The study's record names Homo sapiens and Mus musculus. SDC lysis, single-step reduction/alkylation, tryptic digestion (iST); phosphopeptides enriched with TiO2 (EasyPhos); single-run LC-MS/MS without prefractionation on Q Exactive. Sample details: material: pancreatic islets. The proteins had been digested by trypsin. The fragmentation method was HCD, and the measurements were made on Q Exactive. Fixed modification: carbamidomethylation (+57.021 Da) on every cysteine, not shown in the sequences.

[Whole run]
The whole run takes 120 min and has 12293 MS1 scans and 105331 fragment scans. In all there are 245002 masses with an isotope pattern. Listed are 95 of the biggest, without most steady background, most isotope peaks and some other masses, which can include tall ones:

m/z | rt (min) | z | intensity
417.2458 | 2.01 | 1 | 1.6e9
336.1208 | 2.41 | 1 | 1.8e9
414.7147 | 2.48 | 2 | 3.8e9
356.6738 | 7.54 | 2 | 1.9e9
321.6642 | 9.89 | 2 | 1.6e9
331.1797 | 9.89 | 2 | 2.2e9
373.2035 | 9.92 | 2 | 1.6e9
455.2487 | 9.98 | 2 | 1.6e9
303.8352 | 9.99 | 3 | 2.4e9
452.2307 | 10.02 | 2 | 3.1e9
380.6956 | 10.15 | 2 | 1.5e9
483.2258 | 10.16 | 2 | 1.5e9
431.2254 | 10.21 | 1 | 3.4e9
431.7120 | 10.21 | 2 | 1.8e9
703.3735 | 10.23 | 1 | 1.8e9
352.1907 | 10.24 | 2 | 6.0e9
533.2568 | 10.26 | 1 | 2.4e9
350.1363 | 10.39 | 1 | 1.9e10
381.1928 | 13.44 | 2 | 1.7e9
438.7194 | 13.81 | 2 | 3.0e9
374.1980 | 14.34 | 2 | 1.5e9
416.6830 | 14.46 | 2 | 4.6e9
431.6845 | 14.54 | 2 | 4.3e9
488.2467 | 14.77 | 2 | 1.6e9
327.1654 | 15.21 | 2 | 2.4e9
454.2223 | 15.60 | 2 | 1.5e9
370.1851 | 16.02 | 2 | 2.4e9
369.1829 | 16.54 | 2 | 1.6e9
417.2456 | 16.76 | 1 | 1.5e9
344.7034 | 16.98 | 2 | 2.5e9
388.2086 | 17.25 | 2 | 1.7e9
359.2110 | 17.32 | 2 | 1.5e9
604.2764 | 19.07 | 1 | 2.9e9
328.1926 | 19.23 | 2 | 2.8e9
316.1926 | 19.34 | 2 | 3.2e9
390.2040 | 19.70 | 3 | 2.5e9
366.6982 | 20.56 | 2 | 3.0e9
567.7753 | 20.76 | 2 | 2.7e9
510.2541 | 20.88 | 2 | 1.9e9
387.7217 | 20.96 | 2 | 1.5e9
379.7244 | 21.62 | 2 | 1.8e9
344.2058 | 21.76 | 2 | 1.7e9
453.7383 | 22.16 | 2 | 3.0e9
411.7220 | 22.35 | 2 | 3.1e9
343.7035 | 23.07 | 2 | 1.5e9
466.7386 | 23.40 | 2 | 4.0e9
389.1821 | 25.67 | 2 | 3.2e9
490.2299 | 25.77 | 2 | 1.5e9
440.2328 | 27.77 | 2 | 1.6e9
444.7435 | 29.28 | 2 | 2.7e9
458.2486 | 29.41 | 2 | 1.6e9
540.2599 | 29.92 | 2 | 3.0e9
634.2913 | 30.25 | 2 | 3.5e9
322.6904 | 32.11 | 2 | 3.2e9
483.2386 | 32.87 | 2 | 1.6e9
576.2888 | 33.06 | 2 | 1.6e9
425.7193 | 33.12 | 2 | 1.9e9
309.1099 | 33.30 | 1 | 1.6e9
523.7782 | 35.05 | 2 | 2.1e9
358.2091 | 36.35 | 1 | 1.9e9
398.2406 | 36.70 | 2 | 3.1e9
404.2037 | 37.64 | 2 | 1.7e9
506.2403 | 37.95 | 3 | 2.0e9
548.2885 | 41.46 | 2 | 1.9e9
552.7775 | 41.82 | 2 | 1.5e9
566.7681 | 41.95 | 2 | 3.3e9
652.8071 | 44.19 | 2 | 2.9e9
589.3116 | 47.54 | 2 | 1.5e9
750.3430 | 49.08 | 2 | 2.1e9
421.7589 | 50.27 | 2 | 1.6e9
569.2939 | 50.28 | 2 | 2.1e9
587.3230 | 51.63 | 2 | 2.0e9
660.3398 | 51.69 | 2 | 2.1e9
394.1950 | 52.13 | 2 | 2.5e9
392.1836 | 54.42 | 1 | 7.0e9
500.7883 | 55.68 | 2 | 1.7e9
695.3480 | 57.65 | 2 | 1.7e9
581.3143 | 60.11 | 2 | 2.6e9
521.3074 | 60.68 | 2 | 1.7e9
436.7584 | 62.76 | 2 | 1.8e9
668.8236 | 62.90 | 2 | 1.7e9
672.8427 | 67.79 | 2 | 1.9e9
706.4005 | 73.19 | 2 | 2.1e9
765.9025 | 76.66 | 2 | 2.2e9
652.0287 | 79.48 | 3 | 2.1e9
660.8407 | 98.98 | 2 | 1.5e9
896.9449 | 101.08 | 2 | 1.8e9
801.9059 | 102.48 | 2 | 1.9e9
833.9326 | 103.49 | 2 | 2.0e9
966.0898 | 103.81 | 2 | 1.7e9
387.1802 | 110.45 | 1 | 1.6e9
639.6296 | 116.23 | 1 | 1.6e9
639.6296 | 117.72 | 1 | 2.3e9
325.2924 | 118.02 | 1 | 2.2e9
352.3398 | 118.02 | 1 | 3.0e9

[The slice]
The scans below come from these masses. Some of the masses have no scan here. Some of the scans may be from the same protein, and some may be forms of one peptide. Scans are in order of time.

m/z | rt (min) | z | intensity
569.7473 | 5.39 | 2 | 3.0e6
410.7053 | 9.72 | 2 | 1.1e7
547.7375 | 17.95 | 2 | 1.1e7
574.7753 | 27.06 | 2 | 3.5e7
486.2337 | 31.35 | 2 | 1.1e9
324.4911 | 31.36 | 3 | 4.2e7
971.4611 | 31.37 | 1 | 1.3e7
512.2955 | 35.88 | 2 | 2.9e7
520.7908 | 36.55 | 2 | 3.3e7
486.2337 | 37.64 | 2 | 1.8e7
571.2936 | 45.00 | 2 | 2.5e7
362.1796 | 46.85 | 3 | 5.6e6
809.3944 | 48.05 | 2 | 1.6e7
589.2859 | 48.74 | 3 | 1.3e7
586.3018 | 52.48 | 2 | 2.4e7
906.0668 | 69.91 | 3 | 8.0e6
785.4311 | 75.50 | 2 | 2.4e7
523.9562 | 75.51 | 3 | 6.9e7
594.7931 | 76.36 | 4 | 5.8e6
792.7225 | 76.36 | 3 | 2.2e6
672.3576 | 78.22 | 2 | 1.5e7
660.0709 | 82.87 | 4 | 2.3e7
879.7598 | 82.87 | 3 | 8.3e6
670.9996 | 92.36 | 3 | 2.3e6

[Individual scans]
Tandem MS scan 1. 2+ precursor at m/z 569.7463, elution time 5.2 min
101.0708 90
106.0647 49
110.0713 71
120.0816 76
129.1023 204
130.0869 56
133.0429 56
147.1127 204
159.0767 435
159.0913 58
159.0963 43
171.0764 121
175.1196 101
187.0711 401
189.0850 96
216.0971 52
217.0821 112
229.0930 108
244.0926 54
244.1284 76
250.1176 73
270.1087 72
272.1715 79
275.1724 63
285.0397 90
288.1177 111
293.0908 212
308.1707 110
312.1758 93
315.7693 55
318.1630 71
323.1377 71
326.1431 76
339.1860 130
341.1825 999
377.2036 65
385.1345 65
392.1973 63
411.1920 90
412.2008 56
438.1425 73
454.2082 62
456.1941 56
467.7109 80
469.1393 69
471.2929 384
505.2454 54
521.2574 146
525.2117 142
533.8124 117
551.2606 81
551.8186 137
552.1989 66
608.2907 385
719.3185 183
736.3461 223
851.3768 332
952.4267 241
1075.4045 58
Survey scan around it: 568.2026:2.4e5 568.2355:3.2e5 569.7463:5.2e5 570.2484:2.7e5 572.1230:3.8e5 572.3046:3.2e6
Rank 1: DATDQSGSTEK
Conf.: firm
Protein: Glutamate-rich protein 5 (ERICH5, Q6P6B1)
Annotated peaks:
147.11: y1 +K
377.20: y3 +TE
521.26: y5 +GS
608.29: y6 +S
736.35: y7 +Q
851.38: y8 +D
952.43: y9 +T
187.07: b2 +DA
288.12: b3 +T
129.10: y1-18
130.09: y1-17
719.32: y7-17
467.71: y9-18(2+)
270.11: b3-18
385.13: b4-18
159.08: a2
101.07: immonium Q

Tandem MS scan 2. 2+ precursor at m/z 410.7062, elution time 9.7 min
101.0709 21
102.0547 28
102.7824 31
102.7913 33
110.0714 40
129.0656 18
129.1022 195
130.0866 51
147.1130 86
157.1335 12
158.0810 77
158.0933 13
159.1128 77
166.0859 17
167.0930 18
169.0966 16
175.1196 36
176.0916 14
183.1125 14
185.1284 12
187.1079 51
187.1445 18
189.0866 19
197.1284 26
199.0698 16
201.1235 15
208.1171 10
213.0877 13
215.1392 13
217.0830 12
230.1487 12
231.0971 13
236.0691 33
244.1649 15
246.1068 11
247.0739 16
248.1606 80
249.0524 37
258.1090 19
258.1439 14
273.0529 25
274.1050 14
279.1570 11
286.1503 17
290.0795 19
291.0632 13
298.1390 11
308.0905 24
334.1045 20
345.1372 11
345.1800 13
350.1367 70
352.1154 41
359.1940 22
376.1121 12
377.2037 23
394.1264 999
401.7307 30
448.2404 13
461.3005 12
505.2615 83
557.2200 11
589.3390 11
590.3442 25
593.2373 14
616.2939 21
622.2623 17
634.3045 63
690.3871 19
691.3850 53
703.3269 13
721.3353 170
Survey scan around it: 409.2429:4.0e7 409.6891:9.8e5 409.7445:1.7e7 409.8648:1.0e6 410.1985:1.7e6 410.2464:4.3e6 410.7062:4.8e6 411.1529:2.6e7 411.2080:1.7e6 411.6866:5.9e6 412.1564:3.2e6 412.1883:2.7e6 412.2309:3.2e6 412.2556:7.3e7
Rank 1: VSEGAETK
Conf.: firm
Protein: Glutamate-rich protein 5 (ERICH5, Q6P6B1)
Annotated peaks:
147.11: y1 +K
248.16: y2 +T
377.20: y3 +E
448.24: y4 +A
505.26: y5 +G
634.30: y6 +E
721.34: y7 +S
187.11: b2 +VS
129.10: y1-18
130.09: y1-17
230.15: y2-18
359.19: y3-18
616.29: y6-18
703.33: y7-18
169.10: b2-18
298.14: b3-18
159.11: a2
258.11: int EGA
274.11: int SEG
102.05: immonium E

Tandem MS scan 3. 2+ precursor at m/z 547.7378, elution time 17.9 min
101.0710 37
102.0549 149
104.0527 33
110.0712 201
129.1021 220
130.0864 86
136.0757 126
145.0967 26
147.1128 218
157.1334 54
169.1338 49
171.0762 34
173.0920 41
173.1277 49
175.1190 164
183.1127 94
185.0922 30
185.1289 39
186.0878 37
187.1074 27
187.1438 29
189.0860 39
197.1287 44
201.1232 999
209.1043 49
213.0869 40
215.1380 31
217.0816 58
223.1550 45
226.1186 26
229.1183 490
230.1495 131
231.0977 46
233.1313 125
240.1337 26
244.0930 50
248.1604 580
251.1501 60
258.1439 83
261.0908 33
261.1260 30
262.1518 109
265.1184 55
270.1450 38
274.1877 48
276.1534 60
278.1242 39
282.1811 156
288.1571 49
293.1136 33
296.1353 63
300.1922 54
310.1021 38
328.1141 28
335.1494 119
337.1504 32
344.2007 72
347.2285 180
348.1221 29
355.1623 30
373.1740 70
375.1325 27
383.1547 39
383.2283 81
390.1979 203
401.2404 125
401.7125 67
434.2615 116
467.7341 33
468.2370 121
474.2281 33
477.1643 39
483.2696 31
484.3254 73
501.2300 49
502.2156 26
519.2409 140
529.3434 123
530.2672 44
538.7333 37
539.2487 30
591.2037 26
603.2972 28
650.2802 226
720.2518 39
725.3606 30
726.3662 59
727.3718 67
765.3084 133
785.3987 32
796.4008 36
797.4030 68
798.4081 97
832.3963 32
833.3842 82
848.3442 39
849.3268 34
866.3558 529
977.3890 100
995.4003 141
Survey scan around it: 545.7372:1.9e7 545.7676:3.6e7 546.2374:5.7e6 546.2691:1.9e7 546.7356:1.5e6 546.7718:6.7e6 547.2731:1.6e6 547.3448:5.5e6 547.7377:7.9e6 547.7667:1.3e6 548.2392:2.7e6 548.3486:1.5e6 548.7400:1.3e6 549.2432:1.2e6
Rank 1: VETDMENEK
Conf.: firm
Protein: Glutamate-rich protein 5 (ERICH5, Q6P6B1)
Annotated peaks:
147.11: y1 +K
276.15: y2 +E
390.20: y3 +N
519.24: y4 +E
650.28: y5 +M
765.31: y6 +D
383.15: y6(2+)
866.36: y7 +T
995.40: y8 +E
229.12: b2 +VE
129.10: y1-18
130.09: y1-17
258.14: y2-18
373.17: y3-17
501.23: y4-18
502.22: y4-17
848.34: y7-18
849.33: y7-17
977.39: y8-18
201.12: a2
538.73: p-18(2+)
189.09: int TD-28
213.09: int ET-18
217.08: int TD
231.10: int ET
244.09: int EN
261.09: int ME
348.12: int TDM
375.13: int MEN
477.16: int ETDM
102.05: immonium E
104.05: immonium M

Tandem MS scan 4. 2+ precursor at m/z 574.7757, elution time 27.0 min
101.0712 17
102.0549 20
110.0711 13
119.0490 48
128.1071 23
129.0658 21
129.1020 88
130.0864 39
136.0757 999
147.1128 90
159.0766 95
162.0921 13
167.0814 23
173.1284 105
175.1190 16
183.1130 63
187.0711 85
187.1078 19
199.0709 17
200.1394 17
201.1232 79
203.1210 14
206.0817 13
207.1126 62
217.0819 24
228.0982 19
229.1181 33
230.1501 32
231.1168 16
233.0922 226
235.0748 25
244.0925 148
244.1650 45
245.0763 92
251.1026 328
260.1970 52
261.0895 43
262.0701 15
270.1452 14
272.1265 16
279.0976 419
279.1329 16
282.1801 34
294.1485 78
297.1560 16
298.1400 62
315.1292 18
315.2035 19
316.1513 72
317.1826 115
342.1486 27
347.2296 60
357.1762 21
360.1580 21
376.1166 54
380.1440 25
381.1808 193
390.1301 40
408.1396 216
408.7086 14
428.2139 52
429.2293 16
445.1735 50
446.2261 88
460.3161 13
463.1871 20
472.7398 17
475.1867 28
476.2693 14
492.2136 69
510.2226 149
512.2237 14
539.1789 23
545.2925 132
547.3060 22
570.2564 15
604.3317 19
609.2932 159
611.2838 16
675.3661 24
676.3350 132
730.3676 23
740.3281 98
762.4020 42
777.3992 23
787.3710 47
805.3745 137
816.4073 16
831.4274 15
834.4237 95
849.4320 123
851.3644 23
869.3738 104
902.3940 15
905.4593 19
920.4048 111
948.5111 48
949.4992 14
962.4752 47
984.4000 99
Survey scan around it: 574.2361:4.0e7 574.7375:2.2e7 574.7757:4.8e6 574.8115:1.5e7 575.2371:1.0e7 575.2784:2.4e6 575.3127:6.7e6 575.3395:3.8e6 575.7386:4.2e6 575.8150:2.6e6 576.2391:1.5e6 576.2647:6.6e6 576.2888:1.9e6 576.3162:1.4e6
Rank 1: DAGAGTEAESLK
Conf.: good
Protein: Glutamate-rich protein 5 (ERICH5, Q6P6B1)
Annotated peaks:
147.11: y1 +K
260.20: y2 +L
347.23: y3 +S
476.27: y4 +E
547.31: y5 +A
777.40: y7 +TE
834.42: y8 +G
905.46: y9 +A
962.48: y10 +G
187.07: b2 +DA
244.09: b3 +G
315.13: b4 +A
129.10: y1-18
130.09: y1-17
816.41: y8-18
408.71: y8-18(2+)
472.74: y10-18(2+)
159.08: a2
102.05: immonium E
Another precursor seems to contribute: YDEMVESM(ox)K/2 at m/z 574.24, with b2 279.10, y2 294.15, y3 381.18, b3 408.14, y4 510.22, b4 539.18, y5 609.29, y6 740.33, y7 869.37, y8 984.40

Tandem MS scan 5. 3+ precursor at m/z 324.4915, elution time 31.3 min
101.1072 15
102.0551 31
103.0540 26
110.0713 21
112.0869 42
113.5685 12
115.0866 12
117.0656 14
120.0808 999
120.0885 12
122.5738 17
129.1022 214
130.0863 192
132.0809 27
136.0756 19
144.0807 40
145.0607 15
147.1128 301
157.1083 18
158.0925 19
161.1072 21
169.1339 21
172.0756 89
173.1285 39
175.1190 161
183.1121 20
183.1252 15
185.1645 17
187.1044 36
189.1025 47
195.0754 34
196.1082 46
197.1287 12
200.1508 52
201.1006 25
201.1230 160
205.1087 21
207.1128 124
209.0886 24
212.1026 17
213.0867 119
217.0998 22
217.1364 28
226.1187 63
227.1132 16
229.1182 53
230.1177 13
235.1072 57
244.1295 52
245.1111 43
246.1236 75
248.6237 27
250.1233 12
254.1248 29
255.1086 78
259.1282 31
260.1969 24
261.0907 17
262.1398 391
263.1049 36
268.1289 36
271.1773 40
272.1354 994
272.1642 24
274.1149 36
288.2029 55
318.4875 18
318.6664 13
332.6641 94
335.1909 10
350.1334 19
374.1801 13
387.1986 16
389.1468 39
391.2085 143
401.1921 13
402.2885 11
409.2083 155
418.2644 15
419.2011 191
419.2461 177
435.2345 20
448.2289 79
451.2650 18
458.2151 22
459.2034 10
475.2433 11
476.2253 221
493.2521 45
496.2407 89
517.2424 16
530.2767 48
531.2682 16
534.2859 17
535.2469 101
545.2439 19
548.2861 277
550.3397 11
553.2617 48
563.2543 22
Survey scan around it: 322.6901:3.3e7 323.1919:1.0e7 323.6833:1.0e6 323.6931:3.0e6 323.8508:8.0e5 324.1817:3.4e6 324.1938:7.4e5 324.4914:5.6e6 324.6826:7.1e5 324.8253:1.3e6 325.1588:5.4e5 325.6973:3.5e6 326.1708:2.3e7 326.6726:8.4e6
Rank 1: RDFGSFDK
Conf.: firm
Protein: Superoxide dismutase [Mn], mitochondrial (SOD2, P04179)
Annotated peaks:
147.11: y1 +K
262.14: y2 +D
409.21: y3 +F
205.11: y3(2+)
496.24: y4 +S
248.62: y4(2+)
553.26: y5 +G
272.14: b2 +RD
419.20: b3 +F
476.23: b4 +G
563.25: b5 +S
129.10: y1-18
130.09: y1-17
244.13: y2-18
245.11: y2-17
535.25: y5-18
268.13: y5-18(2+)
254.12: b2-18
255.11: b2-17
401.19: b3-18
201.10: b3-18(2+)
458.22: b4-18
459.20: b4-17
545.24: b5-18
391.21: a3
448.23: a4
318.49: p-18(3+)
117.07: int GS-28
145.06: int GS
207.11: int SF-28
235.11: int SF
263.10: int DF
350.13: int SFD
101.11: immonium K
112.09: immonium R-17
120.08: immonium F

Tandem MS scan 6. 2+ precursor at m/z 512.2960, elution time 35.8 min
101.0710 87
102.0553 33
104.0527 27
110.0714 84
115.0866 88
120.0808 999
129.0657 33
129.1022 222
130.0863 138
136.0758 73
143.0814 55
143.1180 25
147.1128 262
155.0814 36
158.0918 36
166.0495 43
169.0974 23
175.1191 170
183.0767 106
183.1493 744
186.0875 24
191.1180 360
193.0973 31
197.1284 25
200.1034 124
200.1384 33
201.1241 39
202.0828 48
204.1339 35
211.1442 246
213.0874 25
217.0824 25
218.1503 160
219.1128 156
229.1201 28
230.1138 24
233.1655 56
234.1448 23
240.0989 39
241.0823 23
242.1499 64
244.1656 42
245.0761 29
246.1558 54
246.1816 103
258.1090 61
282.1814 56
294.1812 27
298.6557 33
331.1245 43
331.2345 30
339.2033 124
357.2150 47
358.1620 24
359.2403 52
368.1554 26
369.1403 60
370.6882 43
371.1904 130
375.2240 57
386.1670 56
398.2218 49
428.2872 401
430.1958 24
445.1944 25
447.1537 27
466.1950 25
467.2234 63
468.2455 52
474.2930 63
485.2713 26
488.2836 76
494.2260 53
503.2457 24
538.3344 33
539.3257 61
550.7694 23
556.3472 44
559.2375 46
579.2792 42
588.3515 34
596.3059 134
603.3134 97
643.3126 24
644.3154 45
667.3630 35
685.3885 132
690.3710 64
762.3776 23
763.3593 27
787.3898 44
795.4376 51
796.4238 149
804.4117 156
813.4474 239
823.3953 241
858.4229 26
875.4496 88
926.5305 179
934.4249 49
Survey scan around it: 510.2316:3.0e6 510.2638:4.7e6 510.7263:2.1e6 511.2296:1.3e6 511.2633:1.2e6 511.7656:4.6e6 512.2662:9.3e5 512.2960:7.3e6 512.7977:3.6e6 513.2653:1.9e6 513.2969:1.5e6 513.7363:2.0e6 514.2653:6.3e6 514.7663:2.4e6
Rank 1: PLQEQPLAK
Conf.: firm
Protein: Glutamate-rich protein 5 (ERICH5, Q6P6B1)
Annotated peaks:
147.11: y1 +K
218.15: y2 +A
331.23: y3 +L
428.29: y4 +P
556.35: y5 +Q
685.39: y6 +E
813.45: y7 +Q
926.53: y8 +L
211.14: b2 +PL
339.20: b3 +Q
468.25: b4 +E
596.31: b5 +Q
129.10: y1-18
130.09: y1-17
200.14: y2-18
201.12: y2-17
795.44: y7-18
796.42: y7-17
398.22: y7-18(2+)
579.28: b5-17
183.15: a2
282.18: int PLA
368.16: int QEQ-18
371.19: int LQE
386.17: int QEQ
101.07: immonium Q
102.06: immonium E

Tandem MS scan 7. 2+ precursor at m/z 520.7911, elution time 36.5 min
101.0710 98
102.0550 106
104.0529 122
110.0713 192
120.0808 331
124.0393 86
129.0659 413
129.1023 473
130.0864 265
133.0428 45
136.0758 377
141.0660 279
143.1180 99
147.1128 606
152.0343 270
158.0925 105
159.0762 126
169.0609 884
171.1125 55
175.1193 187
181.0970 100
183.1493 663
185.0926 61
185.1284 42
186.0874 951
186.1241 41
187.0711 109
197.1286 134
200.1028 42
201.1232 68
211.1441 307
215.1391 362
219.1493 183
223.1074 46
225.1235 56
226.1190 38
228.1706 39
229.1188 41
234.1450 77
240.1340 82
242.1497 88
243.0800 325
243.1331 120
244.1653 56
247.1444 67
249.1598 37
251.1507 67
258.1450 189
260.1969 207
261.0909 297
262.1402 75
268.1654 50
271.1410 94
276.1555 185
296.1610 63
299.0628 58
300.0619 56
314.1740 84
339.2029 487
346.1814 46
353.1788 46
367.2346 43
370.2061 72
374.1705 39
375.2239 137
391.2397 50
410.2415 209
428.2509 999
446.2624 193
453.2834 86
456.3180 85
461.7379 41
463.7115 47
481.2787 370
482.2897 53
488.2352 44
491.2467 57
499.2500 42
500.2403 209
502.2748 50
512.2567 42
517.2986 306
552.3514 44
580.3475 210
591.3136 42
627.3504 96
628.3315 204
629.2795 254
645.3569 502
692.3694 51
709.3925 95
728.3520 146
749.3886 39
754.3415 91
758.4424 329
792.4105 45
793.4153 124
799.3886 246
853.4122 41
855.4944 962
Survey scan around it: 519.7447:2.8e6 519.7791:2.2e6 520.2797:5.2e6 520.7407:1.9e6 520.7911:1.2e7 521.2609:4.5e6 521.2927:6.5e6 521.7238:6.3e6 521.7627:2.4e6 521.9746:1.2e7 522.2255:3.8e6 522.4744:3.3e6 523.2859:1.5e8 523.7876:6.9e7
Rank 1: GQPLQAAVEK
Conf.: firm
Protein: Glutamate-rich protein 5 (ERICH5, Q6P6B1)
Annotated peaks:
147.11: y1 +K
276.16: y2 +E
375.22: y3 +V
446.26: y4 +A
517.30: y5 +A
645.36: y6 +Q
758.44: y7 +L
855.49: y8 +P
428.25: y8(2+)
186.09: b2 +GQ
129.10: y1-18
130.09: y1-17
258.15: y2-18
627.35: y6-18
628.33: y6-17
314.17: y6-18(2+)
169.06: b2-17
158.09: a2
242.15: int AAV
271.14: int QAA
339.20: int QPL
370.21: int QAAV
410.24: int PLQA
481.28: int PLQAA
580.35: int PLQAAV
101.07: immonium Q
102.06: immonium E

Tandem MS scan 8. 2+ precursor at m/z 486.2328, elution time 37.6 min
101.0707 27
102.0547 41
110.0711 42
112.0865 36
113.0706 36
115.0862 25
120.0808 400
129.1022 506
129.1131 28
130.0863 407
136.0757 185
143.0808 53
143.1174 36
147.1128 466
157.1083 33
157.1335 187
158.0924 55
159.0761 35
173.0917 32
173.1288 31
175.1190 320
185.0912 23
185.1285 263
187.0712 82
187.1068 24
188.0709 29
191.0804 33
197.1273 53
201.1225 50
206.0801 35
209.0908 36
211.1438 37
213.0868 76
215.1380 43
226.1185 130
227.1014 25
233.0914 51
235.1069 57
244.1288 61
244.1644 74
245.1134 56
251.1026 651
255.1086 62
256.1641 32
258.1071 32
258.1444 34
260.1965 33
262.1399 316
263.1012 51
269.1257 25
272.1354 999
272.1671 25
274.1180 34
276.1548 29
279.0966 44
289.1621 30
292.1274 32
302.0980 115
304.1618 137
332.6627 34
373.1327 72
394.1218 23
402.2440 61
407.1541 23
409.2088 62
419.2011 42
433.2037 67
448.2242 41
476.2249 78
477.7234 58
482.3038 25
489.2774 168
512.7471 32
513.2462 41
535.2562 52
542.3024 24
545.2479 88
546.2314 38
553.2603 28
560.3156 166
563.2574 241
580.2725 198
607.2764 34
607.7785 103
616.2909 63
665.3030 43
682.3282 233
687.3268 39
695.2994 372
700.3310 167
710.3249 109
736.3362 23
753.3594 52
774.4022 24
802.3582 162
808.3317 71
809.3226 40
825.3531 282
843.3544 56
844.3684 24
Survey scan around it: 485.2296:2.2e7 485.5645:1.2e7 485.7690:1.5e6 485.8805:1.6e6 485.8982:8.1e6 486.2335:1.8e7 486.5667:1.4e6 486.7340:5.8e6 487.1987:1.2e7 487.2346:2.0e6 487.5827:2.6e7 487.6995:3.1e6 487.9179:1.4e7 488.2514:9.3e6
The same neutral mass as scan 5, at another charge, but 6 min later. Shared peaks include scan 5's b2, b3, b4, b5, y1, y2, y3 and y5.
Rank 1: RDFGSFDK
Conf.: firm
Protein: Superoxide dismutase [Mn], mitochondrial (SOD2, P04179)
Annotated peaks:
147.11: y1 +K
262.14: y2 +D
409.21: y3 +F
553.26: y5 +GS
700.33: y6 +F
272.14: b2 +RD
419.20: b3 +F
476.22: b4 +G
563.26: b5 +S
710.32: b6 +F
825.35: b7 +D
129.10: y1-18
130.09: y1-17
244.13: y2-18
245.11: y2-17
535.26: y5-18
255.11: b2-17
545.25: b5-18
546.23: b5-17
808.33: b7-17
129.11: a1
682.33: a6
477.72: p-17(2+)
235.11: int SF
263.10: int DF
274.12: int FGS-18
292.13: int FGS
407.15: int DFGS
112.09: immonium R-17
120.08: immonium F
Another precursor seems to contribute: DYDFEER/2 at m/z 487.20, with y1 175.12, b2 279.10, y2 304.16, b3 394.12, y3 433.20, y4 580.27, y5 695.30

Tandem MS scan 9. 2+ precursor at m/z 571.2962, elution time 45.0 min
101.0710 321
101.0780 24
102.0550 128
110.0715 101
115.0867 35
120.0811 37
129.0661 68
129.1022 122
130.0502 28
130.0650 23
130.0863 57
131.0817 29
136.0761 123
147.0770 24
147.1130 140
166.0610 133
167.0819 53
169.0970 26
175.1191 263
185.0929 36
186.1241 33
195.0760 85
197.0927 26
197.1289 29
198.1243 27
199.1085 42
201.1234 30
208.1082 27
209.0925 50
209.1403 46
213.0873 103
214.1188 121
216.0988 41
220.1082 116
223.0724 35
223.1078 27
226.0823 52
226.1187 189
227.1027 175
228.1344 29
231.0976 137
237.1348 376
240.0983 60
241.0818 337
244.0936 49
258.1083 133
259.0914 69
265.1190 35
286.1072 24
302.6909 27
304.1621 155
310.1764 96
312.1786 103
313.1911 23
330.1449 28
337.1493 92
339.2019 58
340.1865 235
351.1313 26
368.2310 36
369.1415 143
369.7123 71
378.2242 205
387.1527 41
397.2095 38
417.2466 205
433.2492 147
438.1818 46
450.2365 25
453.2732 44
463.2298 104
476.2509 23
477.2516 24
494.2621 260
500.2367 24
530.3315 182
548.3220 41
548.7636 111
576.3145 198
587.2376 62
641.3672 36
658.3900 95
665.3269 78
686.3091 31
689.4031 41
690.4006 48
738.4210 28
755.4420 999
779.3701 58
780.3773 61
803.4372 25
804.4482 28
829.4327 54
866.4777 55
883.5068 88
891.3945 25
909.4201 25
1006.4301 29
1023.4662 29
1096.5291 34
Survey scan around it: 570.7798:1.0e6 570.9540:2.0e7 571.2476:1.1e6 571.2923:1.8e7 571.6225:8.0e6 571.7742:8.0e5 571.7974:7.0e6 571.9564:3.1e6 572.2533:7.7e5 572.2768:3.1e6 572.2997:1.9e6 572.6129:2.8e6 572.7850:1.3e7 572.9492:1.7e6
Rank 1: EEQPQLLER
Conf.: firm
Protein: Glutamate-rich protein 5 (ERICH5, Q6P6B1)
Annotated peaks:
175.12: y1 +R
304.16: y2 +E
417.25: y3 +L
530.33: y4 +L
658.39: y5 +Q
755.44: y6 +P
378.22: y6(2+)
883.51: y7 +Q
259.09: b2 +EE
387.15: b3 +Q
641.37: y5-17
738.42: y6-17
369.71: y6-17(2+)
866.48: y7-17
433.25: y7-18(2+)
241.08: b2-18
369.14: b3-18
102.06: a1
231.10: a2
339.20: int PQL
101.07: immonium Q
Another precursor seems to contribute: VHPEIINENGNPSYK/3 at m/z 570.96, with y1 147.11, b2 237.13, y2 310.18, y3 397.21, b4 463.23, y4 494.26, b5 576.31, y6 665.33, b6 689.40, y7 779.37, b7 803.44

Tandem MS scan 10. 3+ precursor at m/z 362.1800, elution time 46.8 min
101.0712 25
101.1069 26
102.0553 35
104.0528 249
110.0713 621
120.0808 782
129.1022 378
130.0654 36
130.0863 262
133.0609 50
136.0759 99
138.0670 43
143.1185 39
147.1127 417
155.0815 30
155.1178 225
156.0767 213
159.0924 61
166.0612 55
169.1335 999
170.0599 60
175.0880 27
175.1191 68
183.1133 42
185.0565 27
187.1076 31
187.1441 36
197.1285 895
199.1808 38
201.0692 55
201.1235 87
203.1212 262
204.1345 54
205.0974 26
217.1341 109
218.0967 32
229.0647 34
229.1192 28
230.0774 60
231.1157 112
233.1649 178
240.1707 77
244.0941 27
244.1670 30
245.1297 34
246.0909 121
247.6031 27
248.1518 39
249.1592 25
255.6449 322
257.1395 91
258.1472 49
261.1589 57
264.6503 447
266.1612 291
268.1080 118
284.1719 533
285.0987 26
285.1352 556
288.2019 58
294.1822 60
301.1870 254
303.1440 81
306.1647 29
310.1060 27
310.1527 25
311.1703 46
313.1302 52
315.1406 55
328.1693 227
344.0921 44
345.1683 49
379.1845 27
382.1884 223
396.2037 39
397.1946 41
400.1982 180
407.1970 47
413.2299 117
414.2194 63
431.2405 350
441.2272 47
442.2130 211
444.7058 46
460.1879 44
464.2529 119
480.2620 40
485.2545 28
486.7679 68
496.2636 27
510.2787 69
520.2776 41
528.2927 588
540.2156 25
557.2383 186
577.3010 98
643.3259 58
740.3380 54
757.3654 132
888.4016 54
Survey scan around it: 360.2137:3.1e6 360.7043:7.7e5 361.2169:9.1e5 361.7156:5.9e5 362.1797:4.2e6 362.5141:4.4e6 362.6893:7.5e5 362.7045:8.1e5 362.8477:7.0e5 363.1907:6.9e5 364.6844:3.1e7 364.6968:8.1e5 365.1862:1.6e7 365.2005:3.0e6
Rank 1: PVMNDPFHK
Conf.: firm
Protein: Glutamate-rich protein 5 (ERICH5, Q6P6B1)
Annotated peaks:
147.11: y1 +K
284.17: y2 +H
431.24: y3 +F
528.29: y4 +P
264.65: y4(2+)
643.33: y5 +D
757.37: y6 +N
379.18: y6(2+)
888.40: y7 +M
444.71: y7(2+)
197.13: b2 +PV
328.17: b3 +M
442.21: b4 +N
557.24: b5 +D
129.10: y1-18
130.09: y1-17
266.16: y2-18
413.23: y3-18
740.34: y6-17
540.22: b5-17
169.13: a2
414.22: a4
203.12: int VM-28
217.13: int PF-28
218.10: int MN-28
230.08: int ND
231.12: int VM
245.13: int PF
246.09: int MN
257.14: int FH-28
285.14: int FH
382.19: int PFH
460.19: int VMND
101.11: immonium K
104.05: immonium M
110.07: immonium H
120.08: immonium F

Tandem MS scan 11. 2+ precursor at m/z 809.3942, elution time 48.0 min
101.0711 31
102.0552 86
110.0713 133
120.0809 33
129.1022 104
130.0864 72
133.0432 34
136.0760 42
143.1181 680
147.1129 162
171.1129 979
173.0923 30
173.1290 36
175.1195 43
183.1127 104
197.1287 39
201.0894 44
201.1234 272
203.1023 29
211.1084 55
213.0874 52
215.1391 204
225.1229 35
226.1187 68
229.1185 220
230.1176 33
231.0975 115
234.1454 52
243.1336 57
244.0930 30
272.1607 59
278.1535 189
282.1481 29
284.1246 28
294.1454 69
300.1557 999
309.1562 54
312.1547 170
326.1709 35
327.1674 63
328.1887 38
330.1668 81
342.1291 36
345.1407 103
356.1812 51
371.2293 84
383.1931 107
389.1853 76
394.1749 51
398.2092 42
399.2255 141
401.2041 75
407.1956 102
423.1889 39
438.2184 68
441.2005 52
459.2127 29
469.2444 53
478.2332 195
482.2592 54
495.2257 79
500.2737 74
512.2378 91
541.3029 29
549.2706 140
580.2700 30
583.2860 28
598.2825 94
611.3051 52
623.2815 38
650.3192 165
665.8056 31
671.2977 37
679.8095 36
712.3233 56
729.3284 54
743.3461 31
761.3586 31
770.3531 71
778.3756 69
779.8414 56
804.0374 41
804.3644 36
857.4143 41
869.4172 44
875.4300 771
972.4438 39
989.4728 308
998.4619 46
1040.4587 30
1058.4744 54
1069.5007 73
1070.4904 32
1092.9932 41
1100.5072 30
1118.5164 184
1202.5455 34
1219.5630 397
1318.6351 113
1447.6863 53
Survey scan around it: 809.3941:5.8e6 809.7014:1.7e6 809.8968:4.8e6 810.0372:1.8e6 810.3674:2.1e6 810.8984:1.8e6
Rank 1: AVEVTENPQTAAEMK
Conf.: firm
Protein: Glutamate-rich protein 5 (ERICH5, Q6P6B1)
Annotated peaks:
147.11: y1 +K
278.15: y2 +M
407.20: y3 +E
478.23: y4 +A
549.27: y5 +A
650.32: y6 +T
778.38: y7 +Q
875.43: y8 +P
438.22: y8(2+)
989.47: y9 +N
1118.52: y10 +E
1219.56: y11 +T
1318.64: y12 +V
1447.69: y13 +E
171.11: b2 +AV
300.16: b3 +E
399.23: b4 +V
500.27: b5 +T
129.10: y1-18
130.09: y1-17
389.19: y3-18
857.41: y8-18
972.44: y9-17
1100.51: y10-18
1202.55: y11-17
282.15: b3-18
482.26: b5-18
611.31: b6-18
143.12: a2
272.16: a3
371.23: a4
173.09: int TA
173.13: int VT-28
183.11: int VT-18
201.09: int AE
201.12: int VT
203.10: int TE-28
211.11: int VE-18
213.09: int TE-18
226.12: int PQ
229.12: int VE
231.10: int TE
244.09: int EN
309.16: int PQT-18
312.15: int EVT-18
327.17: int PQT
328.19: int VEV
330.17: int EVT
345.14: int TEN
469.24: int PQTAA
598.28: int PQTAAE
101.07: immonium Q
102.06: immonium E

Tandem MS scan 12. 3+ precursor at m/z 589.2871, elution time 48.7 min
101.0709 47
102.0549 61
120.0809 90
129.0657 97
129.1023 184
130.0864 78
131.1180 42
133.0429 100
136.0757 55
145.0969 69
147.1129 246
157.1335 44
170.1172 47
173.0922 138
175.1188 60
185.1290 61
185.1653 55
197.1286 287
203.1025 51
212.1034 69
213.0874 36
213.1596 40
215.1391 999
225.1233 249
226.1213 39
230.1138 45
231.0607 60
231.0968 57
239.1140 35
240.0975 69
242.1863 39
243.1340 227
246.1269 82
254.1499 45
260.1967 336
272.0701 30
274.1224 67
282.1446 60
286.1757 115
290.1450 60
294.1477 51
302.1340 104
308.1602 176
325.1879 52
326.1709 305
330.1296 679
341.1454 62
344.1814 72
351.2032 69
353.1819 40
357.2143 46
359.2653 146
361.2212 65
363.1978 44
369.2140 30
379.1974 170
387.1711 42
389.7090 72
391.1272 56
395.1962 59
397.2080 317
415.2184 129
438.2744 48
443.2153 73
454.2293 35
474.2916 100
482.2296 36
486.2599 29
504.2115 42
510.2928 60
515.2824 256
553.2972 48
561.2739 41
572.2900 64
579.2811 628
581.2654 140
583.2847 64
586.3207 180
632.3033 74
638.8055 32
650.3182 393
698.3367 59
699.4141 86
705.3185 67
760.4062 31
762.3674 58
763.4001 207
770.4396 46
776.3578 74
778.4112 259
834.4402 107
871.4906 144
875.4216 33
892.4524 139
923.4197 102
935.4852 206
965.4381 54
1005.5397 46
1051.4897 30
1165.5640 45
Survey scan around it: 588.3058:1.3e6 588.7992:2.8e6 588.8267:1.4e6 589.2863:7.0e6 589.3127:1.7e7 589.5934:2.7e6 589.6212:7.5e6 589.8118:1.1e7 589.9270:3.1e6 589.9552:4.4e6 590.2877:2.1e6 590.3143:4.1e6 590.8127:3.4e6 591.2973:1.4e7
Rank 1: ELGATECINPQDYKK
Conf.: firm
Protein: Alcohol dehydrogenase 1C (ADH1C, P00326) (or a close relative)
Annotated peaks:
147.11: y1 +K
438.27: y3 +YK
553.30: y4 +D
778.41: y6 +PQ
389.71: y6(2+)
892.45: y7 +N
1005.54: y8 +I
1165.56: y9 +C
583.28: y9(2+)
698.34: y11(2+) +TE
762.37: y13(2+) +GA
243.13: b2 +EL
129.10: y1-18
130.09: y1-17
760.41: y6-18
875.42: y7-17
638.81: y10-18(2+)
225.12: b2-18
282.14: b3-18
353.18: b4-18
454.23: b5-18
102.05: a1
215.14: a2
212.10: int GAT-18
230.11: int GAT
302.13: int ATE
325.19: int INP
341.15: int PQD
391.13: int TEC
504.21: int TECI
632.30: int PQDYK
101.07: immonium Q
133.04: immonium C(cam)
136.08: immonium Y

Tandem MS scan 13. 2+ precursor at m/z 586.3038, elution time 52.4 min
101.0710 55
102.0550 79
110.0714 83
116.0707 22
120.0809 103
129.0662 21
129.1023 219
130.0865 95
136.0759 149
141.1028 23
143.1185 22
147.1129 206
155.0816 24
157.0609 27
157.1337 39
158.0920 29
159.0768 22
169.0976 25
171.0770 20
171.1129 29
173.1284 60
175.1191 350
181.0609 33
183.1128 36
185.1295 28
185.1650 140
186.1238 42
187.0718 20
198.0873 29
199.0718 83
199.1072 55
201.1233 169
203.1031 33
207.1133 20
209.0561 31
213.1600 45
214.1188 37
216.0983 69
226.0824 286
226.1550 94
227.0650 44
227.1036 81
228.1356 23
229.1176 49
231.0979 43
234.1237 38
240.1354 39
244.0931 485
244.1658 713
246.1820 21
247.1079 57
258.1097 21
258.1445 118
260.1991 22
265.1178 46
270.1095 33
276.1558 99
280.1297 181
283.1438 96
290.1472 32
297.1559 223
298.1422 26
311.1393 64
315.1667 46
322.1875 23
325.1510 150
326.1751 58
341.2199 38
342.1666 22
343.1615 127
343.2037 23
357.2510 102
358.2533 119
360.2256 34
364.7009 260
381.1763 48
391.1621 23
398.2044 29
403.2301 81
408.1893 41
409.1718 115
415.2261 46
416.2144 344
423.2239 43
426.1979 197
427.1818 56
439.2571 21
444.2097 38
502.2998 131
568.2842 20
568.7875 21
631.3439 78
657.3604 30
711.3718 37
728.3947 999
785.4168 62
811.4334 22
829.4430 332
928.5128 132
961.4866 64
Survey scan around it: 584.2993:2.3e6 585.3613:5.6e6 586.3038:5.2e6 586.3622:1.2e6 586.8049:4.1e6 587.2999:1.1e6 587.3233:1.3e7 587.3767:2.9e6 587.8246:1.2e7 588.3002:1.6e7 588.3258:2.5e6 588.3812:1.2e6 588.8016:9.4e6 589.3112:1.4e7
Rank 1: ENVTPEVLDR
Conf.: firm
Protein: Glutamate-rich protein 5 (ERICH5, Q6P6B1)
Annotated peaks:
175.12: y1 +R
290.15: y2 +D
403.23: y3 +L
502.30: y4 +V
631.34: y5 +E
728.39: y6 +P
364.70: y6(2+)
829.44: y7 +T
415.23: y7(2+)
928.51: y8 +V
244.09: b2 +EN
343.16: b3 +V
444.21: b4 +T
158.09: y1-17
711.37: y6-17
811.43: y7-18
226.08: b2-18
227.07: b2-17
325.15: b3-18
426.20: b4-18
427.18: b4-17
102.06: a1
216.10: a2
315.17: a3
416.21: a4
171.11: int TP-28
173.13: int VT-28
183.11: int VT-18
185.17: int VL-28
186.12: int NV-28
199.11: int TP
201.12: int VT
213.16: int VL
214.12: int NV
227.10: int PE
229.12: int EV
439.26: int PEVL

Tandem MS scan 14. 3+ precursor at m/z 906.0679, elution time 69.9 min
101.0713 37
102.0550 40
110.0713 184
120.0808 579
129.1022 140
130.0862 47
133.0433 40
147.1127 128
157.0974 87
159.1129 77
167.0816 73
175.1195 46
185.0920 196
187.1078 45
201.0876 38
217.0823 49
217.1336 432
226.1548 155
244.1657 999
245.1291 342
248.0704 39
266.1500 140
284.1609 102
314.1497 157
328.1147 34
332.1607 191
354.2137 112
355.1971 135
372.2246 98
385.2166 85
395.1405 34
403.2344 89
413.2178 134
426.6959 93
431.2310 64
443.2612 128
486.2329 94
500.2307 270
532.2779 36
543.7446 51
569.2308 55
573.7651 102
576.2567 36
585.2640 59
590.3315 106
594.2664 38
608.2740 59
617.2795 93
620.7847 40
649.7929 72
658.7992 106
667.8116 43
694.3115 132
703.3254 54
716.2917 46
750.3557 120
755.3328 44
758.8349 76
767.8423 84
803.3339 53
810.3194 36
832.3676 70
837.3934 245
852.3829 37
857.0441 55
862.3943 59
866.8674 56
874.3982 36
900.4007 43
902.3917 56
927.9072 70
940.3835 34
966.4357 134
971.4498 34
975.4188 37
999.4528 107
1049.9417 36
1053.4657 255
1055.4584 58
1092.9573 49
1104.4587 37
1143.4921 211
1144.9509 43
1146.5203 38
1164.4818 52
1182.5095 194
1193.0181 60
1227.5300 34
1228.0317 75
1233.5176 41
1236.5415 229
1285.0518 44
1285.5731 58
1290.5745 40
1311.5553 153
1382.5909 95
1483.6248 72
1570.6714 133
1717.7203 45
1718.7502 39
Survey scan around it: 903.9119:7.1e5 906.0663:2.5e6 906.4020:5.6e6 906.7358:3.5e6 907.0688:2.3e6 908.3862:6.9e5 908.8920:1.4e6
Rank 1: FPSVTSNEHFSTAEESESCFAQPK
Conf.: firm
Protein: Glutamate-rich protein 5 (ERICH5, Q6P6B1)
Annotated peaks:
147.11: y1 +K
244.17: y2 +P
372.22: y3 +Q
443.26: y4 +A
590.33: y5 +F
750.36: y6 +C
837.39: y7 +S
966.44: y8 +E
1053.47: y9 +S
1182.51: y10 +E
1311.56: y11 +E
1382.59: y12 +A
1483.62: y13 +T
1570.67: y14 +S
1717.72: y15 +F
927.91: y16(2+) +H
1092.96: y19(2+) +SNE
1143.49: y20(2+) +T
1193.02: y21(2+) +V
1236.54: y22(2+) +S
1285.05: y23(2+) +P
857.04: y23(3+)
245.13: b2 +FP
332.16: b3 +S
431.23: b4 +V
532.28: b5 +T
862.39: b8 +SNE
999.45: b9 +H
500.23: b9(2+)
1146.52: b10 +F
573.77: b10(2+)
617.28: b11(2+) +S
667.81: b12(2+) +T
703.33: b13(2+) +A
767.84: b14(2+) +E
832.37: b15(2+) +E
129.10: y1-18
130.09: y1-17
226.15: y2-18
354.21: y3-18
355.20: y3-17
1227.53: y22-18(2+)
314.15: b3-18
413.22: b4-18
608.27: b11-18(2+)
658.80: b12-18(2+)
694.31: b13-18(2+)
758.83: b14-18(2+)
866.87: b16-18(2+)
217.13: a2
403.23: a4
900.40: p-17(3+)
157.10: int PS-28
159.11: int SV-28
167.08: int PS-18
185.09: int PS
187.11: int SV
201.09: int AE
217.08: int ES
248.07: int SC
266.15: int PSV-18
284.16: int PSV
395.14: int SCF
101.07: immonium Q
102.06: immonium E
110.07: immonium H
120.08: immonium F
133.04: immonium C(cam)
1228.03: y22-18(2+) iso1

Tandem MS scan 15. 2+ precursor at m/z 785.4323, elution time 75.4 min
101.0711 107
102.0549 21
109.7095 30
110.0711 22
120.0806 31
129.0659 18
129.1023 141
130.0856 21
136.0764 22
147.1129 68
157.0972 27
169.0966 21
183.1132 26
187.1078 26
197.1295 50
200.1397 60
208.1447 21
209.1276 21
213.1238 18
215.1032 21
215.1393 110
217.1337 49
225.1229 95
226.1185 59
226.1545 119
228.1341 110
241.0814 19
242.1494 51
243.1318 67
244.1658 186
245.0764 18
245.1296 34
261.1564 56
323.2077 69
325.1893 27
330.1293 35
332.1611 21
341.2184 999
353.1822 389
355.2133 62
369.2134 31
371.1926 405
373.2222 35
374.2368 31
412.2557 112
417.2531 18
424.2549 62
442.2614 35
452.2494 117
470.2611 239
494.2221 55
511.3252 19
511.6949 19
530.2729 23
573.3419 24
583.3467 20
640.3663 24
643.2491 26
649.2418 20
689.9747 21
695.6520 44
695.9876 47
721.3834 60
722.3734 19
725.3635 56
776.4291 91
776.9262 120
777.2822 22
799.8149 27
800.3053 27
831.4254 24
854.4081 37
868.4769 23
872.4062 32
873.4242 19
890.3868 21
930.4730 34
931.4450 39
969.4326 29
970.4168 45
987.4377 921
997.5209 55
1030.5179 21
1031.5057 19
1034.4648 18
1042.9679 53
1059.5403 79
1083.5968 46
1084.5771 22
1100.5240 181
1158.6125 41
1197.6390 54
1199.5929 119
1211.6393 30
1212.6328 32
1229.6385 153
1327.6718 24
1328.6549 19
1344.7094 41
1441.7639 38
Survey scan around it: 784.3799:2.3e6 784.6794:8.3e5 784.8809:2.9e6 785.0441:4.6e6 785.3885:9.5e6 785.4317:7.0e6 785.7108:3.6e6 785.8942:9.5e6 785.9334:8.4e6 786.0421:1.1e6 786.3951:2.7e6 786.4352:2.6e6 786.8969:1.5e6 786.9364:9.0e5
Rank 1: KPFSIEEVEVAPPK
Conf.: firm
Protein: Alcohol dehydrogenase 1C (ADH1C, P00326) (or a close relative)
Annotated peaks:
147.11: y1 +K
244.17: y2 +P
341.22: y3 +P
412.26: y4 +A
511.33: y5 +V
640.37: y6 +E
868.48: y8 +EV
997.52: y9 +E
1197.64: y11 +SI
1344.71: y12 +F
1441.76: y13 +P
721.38: y13(2+)
226.15: b2 +KP
373.22: b3 +F
573.34: b5 +SI
831.43: b7 +EE
1059.54: b9 +VE
530.27: b9(2+)
1158.61: b10 +V
1229.64: b11 +A
129.10: y1-18
130.09: y1-17
323.21: y3-18
1327.67: y12-17
208.14: b2-18
209.13: b2-17
355.21: b3-18
1211.64: b11-18
776.43: p-18(2+)
776.93: p-17(2+)
332.16: int PFS
102.05: immonium E
120.08: immonium F
1212.63: b11-18 iso1

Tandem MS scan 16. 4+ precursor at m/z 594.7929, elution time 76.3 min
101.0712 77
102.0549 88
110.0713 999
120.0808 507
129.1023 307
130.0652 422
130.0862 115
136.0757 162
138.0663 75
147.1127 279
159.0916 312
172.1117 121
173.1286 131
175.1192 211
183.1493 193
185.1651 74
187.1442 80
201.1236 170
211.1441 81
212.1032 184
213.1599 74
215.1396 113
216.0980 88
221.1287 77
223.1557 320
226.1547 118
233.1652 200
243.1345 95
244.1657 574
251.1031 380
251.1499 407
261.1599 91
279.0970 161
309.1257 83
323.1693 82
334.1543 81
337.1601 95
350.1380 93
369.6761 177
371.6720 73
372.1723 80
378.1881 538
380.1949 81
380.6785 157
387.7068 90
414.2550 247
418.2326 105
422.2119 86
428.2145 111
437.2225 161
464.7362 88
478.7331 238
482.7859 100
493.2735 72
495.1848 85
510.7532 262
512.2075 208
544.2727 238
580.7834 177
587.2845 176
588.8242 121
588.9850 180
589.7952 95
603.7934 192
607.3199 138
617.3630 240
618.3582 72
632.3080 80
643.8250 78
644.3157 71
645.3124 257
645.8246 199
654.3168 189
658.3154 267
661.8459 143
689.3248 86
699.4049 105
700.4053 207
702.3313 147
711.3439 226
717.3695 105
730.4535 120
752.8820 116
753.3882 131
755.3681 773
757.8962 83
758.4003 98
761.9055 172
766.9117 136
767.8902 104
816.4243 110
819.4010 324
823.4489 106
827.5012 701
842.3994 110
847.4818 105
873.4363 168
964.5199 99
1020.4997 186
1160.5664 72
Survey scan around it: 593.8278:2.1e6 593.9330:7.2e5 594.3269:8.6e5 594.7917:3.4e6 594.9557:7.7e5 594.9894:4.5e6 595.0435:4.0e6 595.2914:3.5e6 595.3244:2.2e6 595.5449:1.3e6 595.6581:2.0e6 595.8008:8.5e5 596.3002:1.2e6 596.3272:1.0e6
Rank 1: GGGHINHSIFWTNLSPNGGGEPK
Conf.: firm
Protein: Superoxide dismutase [Mn], mitochondrial (SOD2, P04179)
Annotated peaks:
147.11: y1 +K
244.17: y2 +P
544.27: y6
658.32: y7 +N
755.37: y8 +P
378.19: y8(2+)
842.40: y9 +S
422.21: b5
337.16: b7(2+) +NH
380.68: b8(2+) +S
873.44: b9 +I
437.22: b9(2+)
1020.50: b10 +F
510.75: b10(2+)
603.79: b11(2+) +W
654.32: b12(2+) +T
711.34: b13(2+) +N
129.10: y1-18
130.09: y1-17
226.15: y2-18
369.68: y8-17(2+)
371.67: b8-18(2+)
428.21: b9-18(2+)
645.31: b12-18(2+)
702.33: b13-18(2+)
173.13: int SI-28
201.12: int SI
212.10: int PN
216.10: int TN
223.16: int HI-28
233.17: int IF-28
251.15: int HI
261.16: int IF
334.15: int FW
512.21: int PNGGGE
102.05: immonium E
110.07: immonium H
120.08: immonium F
159.09: immonium W

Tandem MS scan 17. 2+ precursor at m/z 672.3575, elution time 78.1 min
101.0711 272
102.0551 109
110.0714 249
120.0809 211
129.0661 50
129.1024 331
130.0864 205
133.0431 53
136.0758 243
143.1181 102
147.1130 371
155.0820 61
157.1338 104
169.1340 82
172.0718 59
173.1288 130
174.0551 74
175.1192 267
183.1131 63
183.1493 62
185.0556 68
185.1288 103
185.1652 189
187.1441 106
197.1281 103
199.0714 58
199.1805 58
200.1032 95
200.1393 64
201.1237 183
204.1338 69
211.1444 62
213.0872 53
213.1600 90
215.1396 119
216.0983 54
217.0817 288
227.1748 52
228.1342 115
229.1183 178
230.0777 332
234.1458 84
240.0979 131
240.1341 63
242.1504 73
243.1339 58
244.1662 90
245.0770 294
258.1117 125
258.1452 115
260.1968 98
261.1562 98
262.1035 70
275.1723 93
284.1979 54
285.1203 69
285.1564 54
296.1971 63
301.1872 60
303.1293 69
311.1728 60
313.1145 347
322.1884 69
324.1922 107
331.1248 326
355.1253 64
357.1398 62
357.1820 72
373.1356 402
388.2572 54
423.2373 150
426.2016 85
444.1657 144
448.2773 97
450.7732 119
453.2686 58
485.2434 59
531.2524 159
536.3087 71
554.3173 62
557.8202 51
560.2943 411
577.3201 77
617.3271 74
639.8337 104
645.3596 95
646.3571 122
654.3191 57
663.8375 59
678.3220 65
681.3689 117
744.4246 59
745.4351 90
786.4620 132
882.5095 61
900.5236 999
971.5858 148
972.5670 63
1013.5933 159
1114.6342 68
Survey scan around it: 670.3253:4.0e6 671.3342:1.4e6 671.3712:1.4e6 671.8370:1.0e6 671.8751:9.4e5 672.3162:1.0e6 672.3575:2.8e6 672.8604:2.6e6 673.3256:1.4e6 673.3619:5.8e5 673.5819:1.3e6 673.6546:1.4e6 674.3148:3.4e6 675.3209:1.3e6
Rank 1: DEQAPLLETISK
Conf.: good
Protein: Glutamate-rich protein 5 (ERICH5, Q6P6B1)
Annotated peaks:
147.11: y1 +K
234.15: y2 +S
448.28: y4 +TI
577.32: y5 +E
450.77: y8(2+) +PLL
971.59: y9 +A
245.08: b2 +DE
373.14: b3 +Q
654.32: b6 +APL
129.10: y1-18
130.09: y1-17
560.29: y5-17
786.46: y7-17
355.13: b3-18
217.08: a2
663.84: p-17(2+)
426.20: int EQAP
453.27: int PLLE
554.32: int PLLET
101.07: immonium Q
102.06: immonium E
Another precursor seems to contribute: DNTINLIHTFR/2 at m/z 672.36, with y1 175.12, b2 230.08, y2 322.19, b3 331.12, y3 423.24, y8 1013.59, y9 1114.63

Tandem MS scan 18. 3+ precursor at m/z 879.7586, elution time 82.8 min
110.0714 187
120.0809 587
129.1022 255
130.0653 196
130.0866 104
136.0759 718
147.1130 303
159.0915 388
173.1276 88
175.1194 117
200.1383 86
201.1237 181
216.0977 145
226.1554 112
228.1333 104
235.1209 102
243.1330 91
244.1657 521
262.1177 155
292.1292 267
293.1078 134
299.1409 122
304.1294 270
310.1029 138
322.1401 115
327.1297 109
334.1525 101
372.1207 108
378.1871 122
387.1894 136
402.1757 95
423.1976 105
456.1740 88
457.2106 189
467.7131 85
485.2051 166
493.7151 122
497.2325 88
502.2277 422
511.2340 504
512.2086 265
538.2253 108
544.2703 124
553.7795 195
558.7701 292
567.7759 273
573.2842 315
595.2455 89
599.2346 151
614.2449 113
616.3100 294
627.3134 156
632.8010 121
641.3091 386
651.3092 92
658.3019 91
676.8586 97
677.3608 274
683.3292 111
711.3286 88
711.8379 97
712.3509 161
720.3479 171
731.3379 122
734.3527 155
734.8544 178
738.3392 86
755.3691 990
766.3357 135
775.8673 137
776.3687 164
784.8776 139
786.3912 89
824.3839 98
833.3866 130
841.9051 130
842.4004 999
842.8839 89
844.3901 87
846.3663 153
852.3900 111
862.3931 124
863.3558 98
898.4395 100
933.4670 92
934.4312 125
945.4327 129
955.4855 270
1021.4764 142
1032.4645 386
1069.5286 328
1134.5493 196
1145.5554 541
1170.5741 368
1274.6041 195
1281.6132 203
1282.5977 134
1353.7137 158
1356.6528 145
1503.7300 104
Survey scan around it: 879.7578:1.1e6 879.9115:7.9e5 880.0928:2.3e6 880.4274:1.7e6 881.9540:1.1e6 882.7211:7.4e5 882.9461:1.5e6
Compared with scan 16, the neutral mass is about 261.11 Da heavier. The peaks in common include scan 16's y1, y2, y6, y8, y8(2+) and y9. Moved by the same mass, divided by the ion's charge: that scan's b5 to 683.33 (b7 here), b7(2+) to 467.71 (b9(2+) here), b8(2+) to 511.23 (b10(2+) here), b9 to 1134.55 (b11 here), b9(2+) to 567.78 (b11(2+) here).
Rank 1: FNGGGHINHSIFWTNLSPNGGGEPK
Conf.: firm
Protein: Superoxide dismutase [Mn], mitochondrial (SOD2, P04179)
Annotated peaks:
147.11: y1 +K
244.17: y2 +P
544.27: y6
755.37: y8 +PN
378.19: y8(2+)
842.40: y9 +S
955.49: y10 +L
1069.53: y11 +N
1170.57: y12 +T
1356.65: y13 +W
1503.73: y14 +F
262.12: b2 +FN
683.33: b7
934.43: b9 +NH
467.71: b9(2+)
511.23: b10(2+) +S
1134.55: b11 +I
567.78: b11(2+)
1281.61: b12 +F
641.31: b12(2+)
734.35: b13(2+) +W
784.88: b14(2+) +T
841.91: b15(2+) +N
898.44: b16(2+) +L
129.10: y1-18
130.09: y1-17
226.16: y2-18
235.12: y5-18(2+)
738.34: y8-17
824.38: y9-18
502.23: b10-18(2+)
558.77: b11-18(2+)
632.80: b12-17(2+)
775.87: b14-18(2+)
776.37: b14-17(2+)
833.39: b15-17(2+)
173.13: int SI-28
200.14: int IN-28
201.12: int SI
216.10: int TN
228.13: int IN
334.15: int FW
402.18: int WTN
512.21: int PNGGGE
110.07: immonium H
120.08: immonium F
159.09: immonium W
734.85: b13(2+) iso1

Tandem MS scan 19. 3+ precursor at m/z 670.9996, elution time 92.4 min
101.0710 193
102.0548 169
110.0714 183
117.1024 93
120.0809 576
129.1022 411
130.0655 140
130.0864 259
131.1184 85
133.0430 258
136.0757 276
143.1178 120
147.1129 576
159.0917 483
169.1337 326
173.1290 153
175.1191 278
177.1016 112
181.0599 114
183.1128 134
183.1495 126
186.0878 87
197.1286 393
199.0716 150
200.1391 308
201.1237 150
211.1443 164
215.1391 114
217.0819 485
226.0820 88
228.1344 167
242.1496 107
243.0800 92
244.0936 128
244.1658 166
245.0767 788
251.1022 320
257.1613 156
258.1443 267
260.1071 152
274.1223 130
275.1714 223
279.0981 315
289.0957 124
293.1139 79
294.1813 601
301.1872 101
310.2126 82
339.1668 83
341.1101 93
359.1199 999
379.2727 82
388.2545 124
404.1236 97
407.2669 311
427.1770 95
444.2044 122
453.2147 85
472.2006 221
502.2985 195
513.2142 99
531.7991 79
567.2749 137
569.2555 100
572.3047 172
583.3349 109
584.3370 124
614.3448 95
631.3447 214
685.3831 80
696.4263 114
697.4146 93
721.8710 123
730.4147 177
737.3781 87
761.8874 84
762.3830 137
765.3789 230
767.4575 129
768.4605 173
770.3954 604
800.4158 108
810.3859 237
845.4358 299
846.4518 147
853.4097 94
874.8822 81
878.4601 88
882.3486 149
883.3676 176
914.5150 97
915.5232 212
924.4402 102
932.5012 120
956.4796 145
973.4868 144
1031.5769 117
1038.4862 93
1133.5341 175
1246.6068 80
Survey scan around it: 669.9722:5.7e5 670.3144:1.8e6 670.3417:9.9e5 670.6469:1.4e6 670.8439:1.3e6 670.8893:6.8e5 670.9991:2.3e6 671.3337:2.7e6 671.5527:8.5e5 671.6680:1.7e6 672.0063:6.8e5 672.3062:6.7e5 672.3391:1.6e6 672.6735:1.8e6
Rank 1: DENLPPVICQDVENLQK
Conf.: firm
Protein: Nucleoporin p58/p45 (NUP58, Q9BVL2)
Annotated peaks:
147.11: y1 +K
275.17: y2 +Q
388.25: y3 +L
502.30: y4 +N
631.34: y5 +E
730.41: y6 +V
845.44: y7 +D
973.49: y8 +Q
1133.53: y9 +C
567.27: y9(2+)
1246.61: y10 +I
721.87: y12(2+) +PV
770.40: y13(2+) +P
245.08: b2 +DE
359.12: b3 +N
472.20: b4 +L
569.26: b5 +P
765.38: b7 +PV
878.46: b8 +I
1038.49: b9 +C
129.10: y1-18
130.09: y1-17
257.16: y2-18
258.14: y2-17
956.48: y8-17
761.89: y13-17(2+)
341.11: b3-18
217.08: a2
737.38: a7
294.18: int PPV
310.21: int PVI
404.12: int CQD
407.27: int LPPV
101.07: immonium Q
102.05: immonium E
133.04: immonium C(cam)
762.38: y13-17(2+) iso1

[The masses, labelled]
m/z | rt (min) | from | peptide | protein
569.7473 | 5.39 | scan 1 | DATDQSGSTEK | ERICH5
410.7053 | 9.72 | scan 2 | VSEGAETK | ERICH5
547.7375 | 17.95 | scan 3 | VETDMENEK | ERICH5
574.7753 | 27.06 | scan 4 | DAGAGTEAESLK | ERICH5
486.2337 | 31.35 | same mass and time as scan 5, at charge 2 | RDFGSFDK | SOD2
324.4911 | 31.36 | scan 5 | RDFGSFDK | SOD2
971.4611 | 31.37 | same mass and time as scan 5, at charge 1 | RDFGSFDK | SOD2
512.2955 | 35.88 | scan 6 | PLQEQPLAK | ERICH5
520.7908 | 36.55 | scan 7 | GQPLQAAVEK | ERICH5
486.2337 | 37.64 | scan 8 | RDFGSFDK | SOD2
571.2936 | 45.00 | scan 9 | EEQPQLLER | ERICH5
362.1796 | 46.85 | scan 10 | PVMNDPFHK | ERICH5
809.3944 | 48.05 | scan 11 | AVEVTENPQTAAEMK | ERICH5
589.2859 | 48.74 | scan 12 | ELGATECINPQDYKK | ADH1C (or a close relative)
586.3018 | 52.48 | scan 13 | ENVTPEVLDR | ERICH5
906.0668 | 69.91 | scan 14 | FPSVTSNEHFSTAEESESCFAQPK | ERICH5
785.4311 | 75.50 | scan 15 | KPFSIEEVEVAPPK | ADH1C (or a close relative)
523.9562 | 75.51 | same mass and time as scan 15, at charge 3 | KPFSIEEVEVAPPK | ADH1C (or a close relative)
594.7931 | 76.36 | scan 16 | GGGHINHSIFWTNLSPNGGGEPK | SOD2
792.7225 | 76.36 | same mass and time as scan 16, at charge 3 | GGGHINHSIFWTNLSPNGGGEPK | SOD2
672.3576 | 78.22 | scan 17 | DEQAPLLETISK | ERICH5
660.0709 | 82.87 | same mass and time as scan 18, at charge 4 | FNGGGHINHSIFWTNLSPNGGGEPK | SOD2
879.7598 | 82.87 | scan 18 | FNGGGHINHSIFWTNLSPNGGGEPK | SOD2
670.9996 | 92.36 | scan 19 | DENLPPVICQDVENLQK | NUP58

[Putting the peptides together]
- Scans 1, 2, 3, 4, 6, 7, 9, 10, 11, 13, 14 and 17: 12 peptides of Glutamate-rich protein 5 (ERICH5, Q6P6B1). These scans cover residues 17-40, 78-86, 93-103, 133-144, 158-167, 172-186, 212-223, 252-260, 264-273, 280-288 and 344-360 of its 374 residues.
- Scans 5, 8, 16 and 18: 3 peptides of Superoxide dismutase [Mn], mitochondrial (SOD2, P04179). These scans cover residues 90-114 and 123-130 of its 222 residues.
- Scans 12 and 15: 2 peptides of Alcohol dehydrogenase 1C (ADH1C, P00326). These scans cover residues 20-33 and 235-249 of its 375 residues. Each could also come from a close relative.